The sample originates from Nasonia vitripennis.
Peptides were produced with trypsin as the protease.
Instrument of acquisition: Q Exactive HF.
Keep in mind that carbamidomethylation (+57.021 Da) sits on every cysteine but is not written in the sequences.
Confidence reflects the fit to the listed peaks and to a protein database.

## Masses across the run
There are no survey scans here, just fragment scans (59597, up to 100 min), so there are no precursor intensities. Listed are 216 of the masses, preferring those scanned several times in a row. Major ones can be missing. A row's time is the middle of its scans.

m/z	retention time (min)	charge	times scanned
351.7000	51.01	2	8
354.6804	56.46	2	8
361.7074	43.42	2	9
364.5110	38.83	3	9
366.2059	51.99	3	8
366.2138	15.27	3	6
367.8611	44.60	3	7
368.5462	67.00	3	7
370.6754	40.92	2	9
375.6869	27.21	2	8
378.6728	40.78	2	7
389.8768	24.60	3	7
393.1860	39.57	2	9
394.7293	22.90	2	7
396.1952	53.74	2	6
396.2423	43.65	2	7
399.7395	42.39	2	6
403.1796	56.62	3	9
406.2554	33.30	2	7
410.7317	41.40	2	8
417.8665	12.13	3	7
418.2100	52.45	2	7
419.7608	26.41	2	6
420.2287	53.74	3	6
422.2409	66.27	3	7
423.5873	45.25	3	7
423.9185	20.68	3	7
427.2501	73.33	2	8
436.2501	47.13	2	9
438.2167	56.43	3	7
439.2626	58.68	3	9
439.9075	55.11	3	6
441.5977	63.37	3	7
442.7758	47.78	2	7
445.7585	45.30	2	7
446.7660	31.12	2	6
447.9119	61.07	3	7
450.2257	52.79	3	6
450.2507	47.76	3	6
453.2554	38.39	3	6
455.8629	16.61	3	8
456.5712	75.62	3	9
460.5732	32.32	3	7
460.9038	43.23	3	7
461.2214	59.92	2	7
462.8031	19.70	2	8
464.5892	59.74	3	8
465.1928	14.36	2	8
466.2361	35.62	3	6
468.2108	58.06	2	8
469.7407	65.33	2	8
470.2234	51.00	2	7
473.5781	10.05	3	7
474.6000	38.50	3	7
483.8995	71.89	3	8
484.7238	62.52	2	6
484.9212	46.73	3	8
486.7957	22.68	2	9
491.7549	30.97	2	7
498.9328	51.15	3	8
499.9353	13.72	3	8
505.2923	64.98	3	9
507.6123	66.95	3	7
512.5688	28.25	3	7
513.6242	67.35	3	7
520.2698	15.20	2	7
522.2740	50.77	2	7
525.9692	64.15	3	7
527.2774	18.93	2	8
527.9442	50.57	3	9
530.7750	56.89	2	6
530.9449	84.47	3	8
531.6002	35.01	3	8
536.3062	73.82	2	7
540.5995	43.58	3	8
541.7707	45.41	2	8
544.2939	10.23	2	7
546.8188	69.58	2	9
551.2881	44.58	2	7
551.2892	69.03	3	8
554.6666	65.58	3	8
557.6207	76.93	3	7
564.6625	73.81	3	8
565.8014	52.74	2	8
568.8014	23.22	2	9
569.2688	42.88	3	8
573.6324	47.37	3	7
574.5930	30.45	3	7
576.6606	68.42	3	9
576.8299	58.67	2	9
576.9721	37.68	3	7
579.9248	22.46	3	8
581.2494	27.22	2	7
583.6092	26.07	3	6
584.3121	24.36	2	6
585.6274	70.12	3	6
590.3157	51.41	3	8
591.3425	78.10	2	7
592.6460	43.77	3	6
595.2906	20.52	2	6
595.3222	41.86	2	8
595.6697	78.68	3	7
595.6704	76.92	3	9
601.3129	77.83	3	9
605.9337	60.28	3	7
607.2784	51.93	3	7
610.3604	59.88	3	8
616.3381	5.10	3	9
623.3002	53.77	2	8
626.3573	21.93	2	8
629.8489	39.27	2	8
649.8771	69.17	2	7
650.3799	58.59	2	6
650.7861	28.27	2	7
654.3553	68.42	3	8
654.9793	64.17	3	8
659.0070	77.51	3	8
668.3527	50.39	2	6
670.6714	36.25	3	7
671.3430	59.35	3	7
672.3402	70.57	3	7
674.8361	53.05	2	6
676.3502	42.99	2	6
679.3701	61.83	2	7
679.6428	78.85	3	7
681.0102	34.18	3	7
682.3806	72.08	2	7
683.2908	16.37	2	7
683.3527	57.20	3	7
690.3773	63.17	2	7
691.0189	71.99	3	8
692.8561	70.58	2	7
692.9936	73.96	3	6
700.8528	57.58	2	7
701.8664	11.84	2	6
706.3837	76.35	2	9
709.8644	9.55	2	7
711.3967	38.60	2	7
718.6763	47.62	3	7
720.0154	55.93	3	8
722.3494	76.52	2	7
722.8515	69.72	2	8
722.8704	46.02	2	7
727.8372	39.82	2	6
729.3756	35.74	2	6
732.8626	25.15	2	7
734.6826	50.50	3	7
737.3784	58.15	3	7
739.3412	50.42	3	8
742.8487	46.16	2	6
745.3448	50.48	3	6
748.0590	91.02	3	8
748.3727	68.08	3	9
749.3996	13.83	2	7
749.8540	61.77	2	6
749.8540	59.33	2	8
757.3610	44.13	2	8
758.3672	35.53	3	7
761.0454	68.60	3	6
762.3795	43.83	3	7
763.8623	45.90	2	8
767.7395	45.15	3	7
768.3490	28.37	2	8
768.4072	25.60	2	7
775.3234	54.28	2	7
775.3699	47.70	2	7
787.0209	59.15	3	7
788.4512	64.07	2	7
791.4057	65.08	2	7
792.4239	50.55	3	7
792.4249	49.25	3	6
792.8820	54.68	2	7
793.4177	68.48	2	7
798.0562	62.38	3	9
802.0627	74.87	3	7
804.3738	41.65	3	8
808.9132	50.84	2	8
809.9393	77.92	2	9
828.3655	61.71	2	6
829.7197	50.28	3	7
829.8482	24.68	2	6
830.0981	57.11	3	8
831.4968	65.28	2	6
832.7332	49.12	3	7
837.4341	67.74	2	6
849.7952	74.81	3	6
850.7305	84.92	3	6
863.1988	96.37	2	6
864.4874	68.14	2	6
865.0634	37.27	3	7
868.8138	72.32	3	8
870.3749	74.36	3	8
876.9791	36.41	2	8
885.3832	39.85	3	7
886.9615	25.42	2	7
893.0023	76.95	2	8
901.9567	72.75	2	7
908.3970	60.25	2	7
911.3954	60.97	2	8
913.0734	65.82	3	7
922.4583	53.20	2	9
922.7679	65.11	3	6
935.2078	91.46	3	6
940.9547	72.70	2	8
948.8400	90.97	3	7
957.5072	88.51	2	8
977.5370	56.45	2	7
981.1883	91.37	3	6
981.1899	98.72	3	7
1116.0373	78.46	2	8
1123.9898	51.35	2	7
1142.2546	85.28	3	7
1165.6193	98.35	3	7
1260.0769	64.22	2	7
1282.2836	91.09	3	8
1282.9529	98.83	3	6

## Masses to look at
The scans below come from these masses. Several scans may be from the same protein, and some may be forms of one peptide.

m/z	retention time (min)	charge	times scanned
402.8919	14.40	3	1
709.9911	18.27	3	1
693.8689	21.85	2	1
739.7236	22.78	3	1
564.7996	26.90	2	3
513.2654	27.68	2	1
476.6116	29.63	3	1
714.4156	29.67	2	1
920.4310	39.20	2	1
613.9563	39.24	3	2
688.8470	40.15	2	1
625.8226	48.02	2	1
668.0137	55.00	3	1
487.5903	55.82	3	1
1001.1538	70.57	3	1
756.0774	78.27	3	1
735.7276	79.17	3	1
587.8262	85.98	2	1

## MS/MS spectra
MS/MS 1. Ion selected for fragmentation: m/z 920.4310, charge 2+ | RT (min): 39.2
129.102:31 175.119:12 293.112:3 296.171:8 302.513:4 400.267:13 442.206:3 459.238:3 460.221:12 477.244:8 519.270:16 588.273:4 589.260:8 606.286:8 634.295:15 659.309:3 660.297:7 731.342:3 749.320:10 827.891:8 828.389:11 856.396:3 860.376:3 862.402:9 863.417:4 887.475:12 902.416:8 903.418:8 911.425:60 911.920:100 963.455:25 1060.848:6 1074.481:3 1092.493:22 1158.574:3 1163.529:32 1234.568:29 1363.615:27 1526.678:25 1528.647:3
Peak assignments:
y_1 175.119
int. YE 293.112
b_3-18 296.171
b_4-18 459.238
b_4-17 460.221
b_4 477.244
y_4 519.270
b_5-18 588.273
b_5-17 589.260
b_5 606.286
y_5 634.295
b_6-18 659.309
b_6-17 660.297
b_7-17 731.342
y_6 749.320
y_14(2+) 827.891
y_14(2+) 13C 828.389
y_15(2+) 856.396
b_8-17 860.376
y_7 862.402
precursor-18(2+) 911.425
precursor-17(2+) 911.920
y_8 963.455
y_9-18 1074.481
y_9 1092.493
y_10 1163.529
y_11 1234.568
y_12 1363.615
y_13 1526.678
Hits:
- QGKYEAAETLDDCAIR 99%
Protein: Kinesin light chain (A0A7M7QF02)

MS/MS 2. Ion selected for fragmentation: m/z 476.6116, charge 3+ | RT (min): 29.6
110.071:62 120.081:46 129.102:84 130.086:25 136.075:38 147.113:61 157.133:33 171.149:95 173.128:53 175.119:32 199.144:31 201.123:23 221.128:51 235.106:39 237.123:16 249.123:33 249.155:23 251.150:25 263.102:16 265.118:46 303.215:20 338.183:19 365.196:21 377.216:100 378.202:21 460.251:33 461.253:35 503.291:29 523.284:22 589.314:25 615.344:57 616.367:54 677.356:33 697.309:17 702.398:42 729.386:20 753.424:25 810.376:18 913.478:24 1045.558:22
Peak assignments:
y_1-18 129.102
y_1-17 130.086
y_1 147.113
a_2 171.149
b_2 199.144
y_9(2+) 523.284
y_11(2+) 615.344
y_9 1045.558
Hits:
- VVALSNNKENLVK 90%
Protein: L-xylulose reductase (107980890, A0A7M7IRU3)

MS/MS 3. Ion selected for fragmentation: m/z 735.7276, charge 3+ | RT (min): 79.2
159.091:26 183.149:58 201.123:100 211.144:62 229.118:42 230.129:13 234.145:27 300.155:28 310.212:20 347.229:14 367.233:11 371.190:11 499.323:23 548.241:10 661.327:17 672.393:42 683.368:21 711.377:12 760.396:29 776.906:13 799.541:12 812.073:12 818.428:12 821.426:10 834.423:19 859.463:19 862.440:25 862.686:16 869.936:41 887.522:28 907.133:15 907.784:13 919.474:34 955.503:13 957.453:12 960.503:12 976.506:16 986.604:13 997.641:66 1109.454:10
Peak assignments:
y_2 234.145
int. VPL 310.212
y_3 347.229
b_4 367.233
y_6 672.393
y_19(3+) 683.368
y_13(2+) 711.377
y_14(2+) 776.906
y_15(2+) 834.423
y_16(2+) 869.936
y_8 887.522
y_17(2+) 919.474
y_9 986.604
Hits:
- GVPLVADMSSNFVSKPLDISK at M+1 90%
Protein: phosphoserine transaminase (100116064, A0A7M7LLB6)
Likely also present: ESSNSDIIWNTTVVINSDGR, 3+, precursor 736.35. Ions: y_5 548.241, y_6 661.327, y_7 760.396, y_8 859.463

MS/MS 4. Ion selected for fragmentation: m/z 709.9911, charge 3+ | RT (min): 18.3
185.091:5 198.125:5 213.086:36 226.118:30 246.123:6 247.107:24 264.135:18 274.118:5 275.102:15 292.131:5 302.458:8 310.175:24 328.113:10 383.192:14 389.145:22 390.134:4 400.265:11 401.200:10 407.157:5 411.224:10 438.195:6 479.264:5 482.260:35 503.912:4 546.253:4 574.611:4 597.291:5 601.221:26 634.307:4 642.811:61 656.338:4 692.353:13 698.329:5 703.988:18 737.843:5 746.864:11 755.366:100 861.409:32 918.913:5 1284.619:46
Peak assignments:
int. DP-28 185.091
int. PQ-28 198.125
int. DP 213.086
int. PQ 226.118
a_2 264.135
b_2-18 274.118
b_2-17 275.102
b_2 292.131
int. DPD 328.113
b_3-18 389.145
b_3-17 390.134
y_3 400.265
b_3 407.157
int. PDPQ 438.195
y_8(2+) 479.264
y_15(3+) 574.611
b_5-18 601.221
y_11-17(2+) 634.307
y_11(2+) 642.811
y_12-17(2+) 698.329
precursor-18(3+) 703.988
y_13-17(2+) 746.864
y_13(2+) 755.366
y_15(2+) 861.409
y_16(2+) 918.913
y_11 1284.619
Hits:
- QYDPDPQPDDENAKDRPK 90%
Protein: Kinesin light chain (A0A7M7QF02)

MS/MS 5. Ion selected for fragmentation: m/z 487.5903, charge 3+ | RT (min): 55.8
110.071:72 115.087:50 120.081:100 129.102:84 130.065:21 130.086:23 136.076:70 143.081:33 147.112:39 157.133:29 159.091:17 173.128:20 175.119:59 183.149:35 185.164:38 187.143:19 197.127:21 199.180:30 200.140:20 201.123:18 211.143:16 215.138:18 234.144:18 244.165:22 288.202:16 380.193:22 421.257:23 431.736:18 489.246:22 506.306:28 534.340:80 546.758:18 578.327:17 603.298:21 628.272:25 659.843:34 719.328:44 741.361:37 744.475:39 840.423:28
Peak assignments:
imm(H) 110.071
a_2 115.087
y_1-18 129.102
y_1-17 130.086
imm(Y) 136.076
b_2 143.081
y_1 147.112
y_2 234.144
y_8(2+) 489.246
y_9(2+) 546.758
y_10(2+) 603.298
y_5 628.272
y_11(2+) 659.843
y_6 741.361
y_7 840.423
Hits:
- AALLDHVIYCASK 99%
Protein: L-xylulose reductase (107980890, A0A7M7IRU3)

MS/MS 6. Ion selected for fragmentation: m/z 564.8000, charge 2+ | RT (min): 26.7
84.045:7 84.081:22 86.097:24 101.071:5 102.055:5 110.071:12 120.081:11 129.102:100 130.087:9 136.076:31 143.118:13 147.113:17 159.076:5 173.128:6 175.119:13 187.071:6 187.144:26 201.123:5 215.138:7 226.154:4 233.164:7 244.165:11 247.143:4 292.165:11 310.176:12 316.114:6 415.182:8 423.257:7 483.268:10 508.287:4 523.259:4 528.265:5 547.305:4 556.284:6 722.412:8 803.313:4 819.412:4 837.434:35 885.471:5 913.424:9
Peak assignments:
imm(E-18) 84.045
imm(K-17) 84.081
imm(L/I) 86.097
imm(E) 102.055
y_1-18 129.102
y_1-17 130.087
imm(Y) 136.076
y_1 147.113
b_2 292.165
y_2 310.176
int. DAE 316.114
int. DAEV 415.182
y_3 423.257
y_8(2+) 483.268
precursor-17(2+) 556.284
y_6 722.412
y_7 837.434
Hits:
- YKDAEVLYK 99%
Protein: Kinesin light chain (A0A7M7QF02)

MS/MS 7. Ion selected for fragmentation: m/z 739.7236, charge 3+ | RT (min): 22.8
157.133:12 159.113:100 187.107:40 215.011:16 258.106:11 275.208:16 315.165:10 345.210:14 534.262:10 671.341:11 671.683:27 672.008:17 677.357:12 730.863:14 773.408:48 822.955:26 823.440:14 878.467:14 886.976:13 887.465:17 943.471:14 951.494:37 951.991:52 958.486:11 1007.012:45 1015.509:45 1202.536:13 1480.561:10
Peak assignments: nothing assigned
Hits: not identified

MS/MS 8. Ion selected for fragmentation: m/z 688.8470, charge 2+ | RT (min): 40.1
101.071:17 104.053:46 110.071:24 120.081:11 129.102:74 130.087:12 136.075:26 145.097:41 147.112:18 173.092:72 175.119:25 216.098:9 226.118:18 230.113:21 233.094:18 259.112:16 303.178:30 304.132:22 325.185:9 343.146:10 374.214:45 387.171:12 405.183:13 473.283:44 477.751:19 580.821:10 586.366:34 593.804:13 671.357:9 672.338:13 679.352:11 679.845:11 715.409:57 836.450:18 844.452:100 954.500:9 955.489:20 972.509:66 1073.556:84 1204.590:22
Peak assignments:
imm(Q) 101.071
imm(M) 104.053
a_2 145.097
b_2 173.092
y_1 175.119
int. TQ 230.113
int. MT 233.094
y_3 303.178
b_3 304.132
y_4 374.214
b_4-18 387.171
b_4 405.183
y_5 473.283
y_9-18(2+) 477.751
y_6 586.366
precursor-18(2+) 679.845
y_7 715.409
y_8 844.452
y_9-18 954.500
y_9-17 955.489
y_9 972.509
y_10 1073.556
y_11 1204.590
Hits:
- TAMTQEEIVAGAR 99%
Protein: Kinesin light chain (A0A7M7QF02)

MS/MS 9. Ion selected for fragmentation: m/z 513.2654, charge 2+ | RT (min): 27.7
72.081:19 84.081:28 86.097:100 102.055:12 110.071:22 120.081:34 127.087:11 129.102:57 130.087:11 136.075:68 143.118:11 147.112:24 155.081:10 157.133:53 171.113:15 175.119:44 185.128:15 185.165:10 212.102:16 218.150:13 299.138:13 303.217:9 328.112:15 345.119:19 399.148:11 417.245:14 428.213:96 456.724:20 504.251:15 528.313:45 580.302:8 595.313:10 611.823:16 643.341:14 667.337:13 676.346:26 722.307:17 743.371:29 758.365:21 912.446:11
Peak assignments:
imm(V) 72.081
imm(K-17) 84.081
imm(L/I) 86.097
int. GP-28 127.087
y_1-18 129.102
y_1-17 130.087
a_2 143.118
y_1 147.112
int. GP 155.081
b_2 171.113
int. PN 212.102
y_2 218.150
int. PDD 328.112
y_8(2+) 428.213
y_9(2+) 456.724
y_5 528.313
y_6 643.341
y_7 758.365
y_9 912.446
Hits:
- LGPDDPNVAK 99%
Protein: Kinesin light chain (A0A7M7QF02)

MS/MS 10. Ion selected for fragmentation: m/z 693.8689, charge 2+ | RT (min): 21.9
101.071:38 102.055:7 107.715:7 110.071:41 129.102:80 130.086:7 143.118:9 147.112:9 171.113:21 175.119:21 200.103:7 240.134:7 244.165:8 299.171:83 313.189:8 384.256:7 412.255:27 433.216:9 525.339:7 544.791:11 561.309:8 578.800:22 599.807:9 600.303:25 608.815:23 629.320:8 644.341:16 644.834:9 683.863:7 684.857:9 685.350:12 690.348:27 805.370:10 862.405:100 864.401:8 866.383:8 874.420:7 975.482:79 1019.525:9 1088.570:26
Peak assignments:
imm(Q) 101.071
imm(E) 102.055
a_2 143.118
b_2 171.113
y_1 175.119
int. AQ 200.103
b_3 299.171
int. AQI 313.189
b_4 412.255
y_4 433.216
b_5 525.339
y_10(2+) 544.791
y_5 561.309
y_11-18(2+) 599.807
y_11-17(2+) 600.303
y_11(2+) 608.815
y_12(2+) 644.341
precursor-18(2+) 684.857
precursor-17(2+) 685.350
y_6 690.348
y_7 805.370
y_8 862.405
y_9 975.482
y_10 1088.570
Hits:
- VAQILGDEKGSNR 99%
Protein: Kinesin light chain (A0A7M7QF02)

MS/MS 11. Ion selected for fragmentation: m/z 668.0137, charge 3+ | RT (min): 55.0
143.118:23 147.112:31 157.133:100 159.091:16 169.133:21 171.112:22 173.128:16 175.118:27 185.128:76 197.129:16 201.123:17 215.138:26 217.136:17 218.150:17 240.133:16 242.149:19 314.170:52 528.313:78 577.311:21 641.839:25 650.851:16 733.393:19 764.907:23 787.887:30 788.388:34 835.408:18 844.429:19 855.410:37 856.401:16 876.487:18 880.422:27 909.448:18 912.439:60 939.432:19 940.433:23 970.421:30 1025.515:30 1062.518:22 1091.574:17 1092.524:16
Peak assignments:
int. LG-28 143.118
y_1 147.112
a_2 157.133
int. LG 171.112
b_2 185.128
y_2-17 201.123
y_2 218.150
b_3 314.170
y_5 528.313
y_11(2+) 577.311
y_12(2+) 641.839
y_14(2+) 787.887
y_14(2+) 13C 788.388
y_15(2+) 844.429
y_8 855.410
y_9 912.439
y_10 1025.515
Hits:
- ALEIYEEKLGPDDPNVAK at M+1 99%
Protein: Kinesin light chain (A0A7M7QF02)

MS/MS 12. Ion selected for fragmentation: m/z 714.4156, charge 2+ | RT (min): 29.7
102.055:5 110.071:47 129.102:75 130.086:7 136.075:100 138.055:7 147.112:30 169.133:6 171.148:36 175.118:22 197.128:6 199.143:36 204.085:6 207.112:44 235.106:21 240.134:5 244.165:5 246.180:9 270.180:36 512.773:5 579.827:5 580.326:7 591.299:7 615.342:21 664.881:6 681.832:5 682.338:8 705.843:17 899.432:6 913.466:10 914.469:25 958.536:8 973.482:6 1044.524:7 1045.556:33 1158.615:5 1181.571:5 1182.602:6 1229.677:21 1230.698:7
The same neutral mass as scan 2, at another charge and at about the same time. Recurring here: that scan's b_2, y_1, y_9 and y_11(2+).
Peak assignments:
imm(E) 102.055
y_1-18 129.102
y_1-17 130.086
y_1 147.112
a_2 171.148
b_2 199.143
y_2 246.180
b_3 270.180
y_10(2+) 579.827
y_10(2+) 13C 580.326
y_11(2+) 615.342
y_12(2+) 664.881
y_9 1045.556
y_11 1229.677
Hits:
- VVALSNNKENLVK 99%
Protein: L-xylulose reductase (107980890, A0A7M7IRU3)

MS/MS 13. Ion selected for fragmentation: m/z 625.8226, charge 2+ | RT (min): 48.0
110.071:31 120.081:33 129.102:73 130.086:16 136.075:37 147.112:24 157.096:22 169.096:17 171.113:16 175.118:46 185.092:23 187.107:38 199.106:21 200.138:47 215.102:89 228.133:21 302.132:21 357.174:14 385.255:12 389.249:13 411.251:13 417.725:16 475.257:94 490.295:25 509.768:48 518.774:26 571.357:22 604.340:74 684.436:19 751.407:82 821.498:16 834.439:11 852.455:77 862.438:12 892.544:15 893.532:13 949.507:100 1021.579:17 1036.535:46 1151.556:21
Peak assignments:
imm(F) 120.081
int. SP-28 157.096
int. PT-28 171.113
y_1 175.118
int. SP 185.092
a_2 187.107
int. PT 199.106
b_2 215.102
b_3 302.132
y_3 389.249
y_7-18(2+) 417.725
y_8(2+) 475.257
y_4 490.295
y_9-18(2+) 509.768
y_9(2+) 518.774
y_5 604.340
y_6 751.407
y_7-18 834.439
y_7 852.455
y_8 949.507
y_9 1036.535
y_10 1151.556
Hits:
- VDSPTFNTTLR 99%
Protein: Kinesin light chain (A0A7M7QF02)
Likely also present: NIEAHLSVPLR, 2+, precursor 624.86. Ions: b_2 228.133, b_3 357.174, y_3 385.255, y_5 571.357, y_6 684.436, y_7 821.498, y_9 1021.579

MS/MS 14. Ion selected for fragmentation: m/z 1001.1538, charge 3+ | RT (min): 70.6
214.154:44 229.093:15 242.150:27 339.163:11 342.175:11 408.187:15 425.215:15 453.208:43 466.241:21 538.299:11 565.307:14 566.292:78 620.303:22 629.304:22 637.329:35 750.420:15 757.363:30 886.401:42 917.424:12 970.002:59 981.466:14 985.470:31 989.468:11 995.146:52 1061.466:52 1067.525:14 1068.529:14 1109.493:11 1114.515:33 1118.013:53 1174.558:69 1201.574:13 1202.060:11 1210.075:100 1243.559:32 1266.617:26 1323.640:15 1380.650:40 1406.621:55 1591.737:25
Peak assignments:
a_2 214.154
int. NN 229.093
b_2 242.150
b_3-17 339.163
int. LNN 342.175
b_4-17 453.208
y_3 466.241
b_5-18 565.307
b_5-17 566.292
y_4 629.304
b_6-17 637.329
b_7-17 750.420
y_5 757.363
y_6 886.401
y_14(2+) 917.424
y_15(2+) 981.466
y_7 985.470
precursor-18(3+) 995.146
y_16(2+) 1061.466
y_17-17(2+) 1109.493
y_8 1114.515
y_17(2+) 1118.013
y_18(2+) 1174.558
y_19(2+) 1210.075
y_9 1243.559
y_20(2+) 1266.617
y_21(2+) 1323.640
y_22(2+) 1380.650
y_10 1406.621
y_12 1591.737
Hits:
- QLNNLALLCQNQGKYEEVEQYYQR 99%
Protein: Kinesin light chain (A0A7M7QF02)

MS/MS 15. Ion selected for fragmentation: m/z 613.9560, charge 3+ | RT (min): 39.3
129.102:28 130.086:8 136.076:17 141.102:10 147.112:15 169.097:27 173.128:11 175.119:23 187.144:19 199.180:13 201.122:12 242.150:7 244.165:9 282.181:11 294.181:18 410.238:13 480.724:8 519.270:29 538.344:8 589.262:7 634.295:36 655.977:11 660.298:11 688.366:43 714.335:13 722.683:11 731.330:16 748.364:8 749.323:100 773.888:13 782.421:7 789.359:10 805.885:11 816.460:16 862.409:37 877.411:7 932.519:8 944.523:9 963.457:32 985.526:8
Same neutral mass as scan 1, at another charge and at about the same time. Shared peaks include scan 1's y_1, y_4, y_5, y_6, y_7 and y_8.
Peak assignments:
imm(Y) 136.076
y_1 175.119
b_9-18(2+) 480.724
y_4 519.270
b_5-17 589.262
y_5 634.295
b_6-17 660.298
b_7-17 731.330
b_7 748.364
y_6 749.323
y_7 862.409
b_8 877.411
y_8 963.457
Hits:
- QGKYEAAETLDDCAIR 90%
Protein: Kinesin light chain (A0A7M7QF02)

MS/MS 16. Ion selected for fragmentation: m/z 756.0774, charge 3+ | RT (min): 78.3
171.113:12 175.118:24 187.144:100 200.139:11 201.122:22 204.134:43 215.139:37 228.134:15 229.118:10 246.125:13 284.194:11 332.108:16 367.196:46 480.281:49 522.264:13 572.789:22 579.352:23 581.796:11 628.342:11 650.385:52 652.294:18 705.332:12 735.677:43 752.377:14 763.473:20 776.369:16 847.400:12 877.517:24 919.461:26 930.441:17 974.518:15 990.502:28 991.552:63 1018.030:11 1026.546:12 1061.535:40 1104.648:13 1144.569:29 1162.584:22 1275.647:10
Peak assignments:
int. LG 171.113
a_2 187.144
int. LN-28 200.139
y_2 204.134
b_2 215.139
int. LN 228.134
int. LAV 284.194
y_3 367.196
y_4 480.281
b_11-18(2+) 522.264
b_12-18(2+) 572.789
y_5 579.352
b_12(2+) 581.796
y_6 650.385
b_15(2+) 752.377
y_7 763.473
y_8 877.517
b_9 919.461
y_9-17 974.518
b_10 990.502
y_9 991.552
y_20-17(2+) 1018.030
y_20(2+) 1026.546
b_11 1061.535
y_10 1104.648
b_12-18 1144.569
b_12 1162.584
Hits:
- TLGENHPAVAATLNNLAVLYGK 99%
Protein: Kinesin light chain (A0A7M7QF02)

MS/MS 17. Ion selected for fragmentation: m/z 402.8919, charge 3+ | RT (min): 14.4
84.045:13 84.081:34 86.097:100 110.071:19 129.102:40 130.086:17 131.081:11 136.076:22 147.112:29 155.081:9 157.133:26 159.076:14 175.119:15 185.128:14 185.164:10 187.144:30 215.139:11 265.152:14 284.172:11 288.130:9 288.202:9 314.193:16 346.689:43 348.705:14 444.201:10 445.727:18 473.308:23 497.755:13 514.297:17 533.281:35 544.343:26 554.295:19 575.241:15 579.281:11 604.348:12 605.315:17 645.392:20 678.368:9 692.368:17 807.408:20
Peak assignments:
imm(K-17) 84.081
imm(L/I) 86.097
imm(H) 110.071
y_1-18 129.102
y_1-17 130.086
y_1 147.112
a_2 185.164
y_5(2+) 265.152
b_8(2+) 445.727
y_9(2+) 497.755
y_10(2+) 554.295
b_6 678.368
Hits:
- VLGRDHPDVAK 99%
Protein: Kinesin light chain (A0A7M7QF02)

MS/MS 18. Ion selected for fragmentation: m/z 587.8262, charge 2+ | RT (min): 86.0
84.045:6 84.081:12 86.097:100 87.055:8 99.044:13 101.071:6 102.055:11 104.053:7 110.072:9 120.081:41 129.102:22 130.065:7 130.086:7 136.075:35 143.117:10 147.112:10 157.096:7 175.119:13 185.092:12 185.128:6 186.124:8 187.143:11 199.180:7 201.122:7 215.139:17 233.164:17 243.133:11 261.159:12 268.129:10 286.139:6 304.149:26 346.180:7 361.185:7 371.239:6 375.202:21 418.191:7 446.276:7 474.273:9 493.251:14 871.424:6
Peak assignments:
imm(L/I) 86.097
imm(N) 87.055
y_1-18 102.055
imm(F) 120.081
int. PS-28 157.096
int. PS 185.092
a_2 233.164
b_2 261.159
y_3-18 286.139
y_3 304.149
int. FNV 361.185
b_3 375.202
y_4 418.191
a_4 446.276
b_4 474.273
Hits:
- IFNVLGLNPST 99%
Protein: Kinesin light chain (A0A7M7QF02)

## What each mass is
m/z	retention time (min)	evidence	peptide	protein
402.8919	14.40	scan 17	VLGRDHPDVAK	Kinesin light chain (A0A7M7QF02)
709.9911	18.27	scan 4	QYDPDPQPDDENAKDRPK	Kinesin light chain (A0A7M7QF02)
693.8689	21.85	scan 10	VAQILGDEKGSNR	Kinesin light chain (A0A7M7QF02)
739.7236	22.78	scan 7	unknown	-
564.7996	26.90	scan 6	YKDAEVLYK	Kinesin light chain (A0A7M7QF02)
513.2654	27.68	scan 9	LGPDDPNVAK	Kinesin light chain (A0A7M7QF02)
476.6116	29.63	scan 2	VVALSNNKENLVK	L-xylulose reductase (A0A7M7IRU3)
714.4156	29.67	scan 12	VVALSNNKENLVK	L-xylulose reductase (A0A7M7IRU3)
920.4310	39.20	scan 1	QGKYEAAETLDDCAIR	Kinesin light chain (A0A7M7QF02)
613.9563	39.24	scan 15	QGKYEAAETLDDCAIR	Kinesin light chain (A0A7M7QF02)
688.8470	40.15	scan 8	TAMTQEEIVAGAR	Kinesin light chain (A0A7M7QF02)
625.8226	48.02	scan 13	VDSPTFNTTLR	Kinesin light chain (A0A7M7QF02)
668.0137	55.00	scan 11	ALEIYEEKLGPDDPNVAK at M+1	Kinesin light chain (A0A7M7QF02)
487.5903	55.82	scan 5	AALLDHVIYCASK	L-xylulose reductase (A0A7M7IRU3)
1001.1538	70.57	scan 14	QLNNLALLCQNQGKYEEVEQYYQR	Kinesin light chain (A0A7M7QF02)
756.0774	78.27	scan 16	TLGENHPAVAATLNNLAVLYGK	Kinesin light chain (A0A7M7QF02)
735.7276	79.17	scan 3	GVPLVADMSSNFVSKPLDISK at M+1	phosphoserine transaminase (A0A7M7LLB6)
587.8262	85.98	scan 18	IFNVLGLNPST	Kinesin light chain (A0A7M7QF02)

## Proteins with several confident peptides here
- Scans 1, 4, 6, 8, 9, 10, 11, 13, 14, 15, 16, 17 and 18: 12 peptides of Kinesin light chain (A0A7M7QF02). These scans cover residues 25-37, 156-173, 291-312, 333-385, 400-408, 461-471, 480-495, 513-525 and 574-584 of its 584 residues.
- Scans 2, 5 and 12: 2 peptides of L-xylulose reductase (107980890, A0A7M7IRU3). These scans cover residues 34-46 and 141-153 of its 244 residues.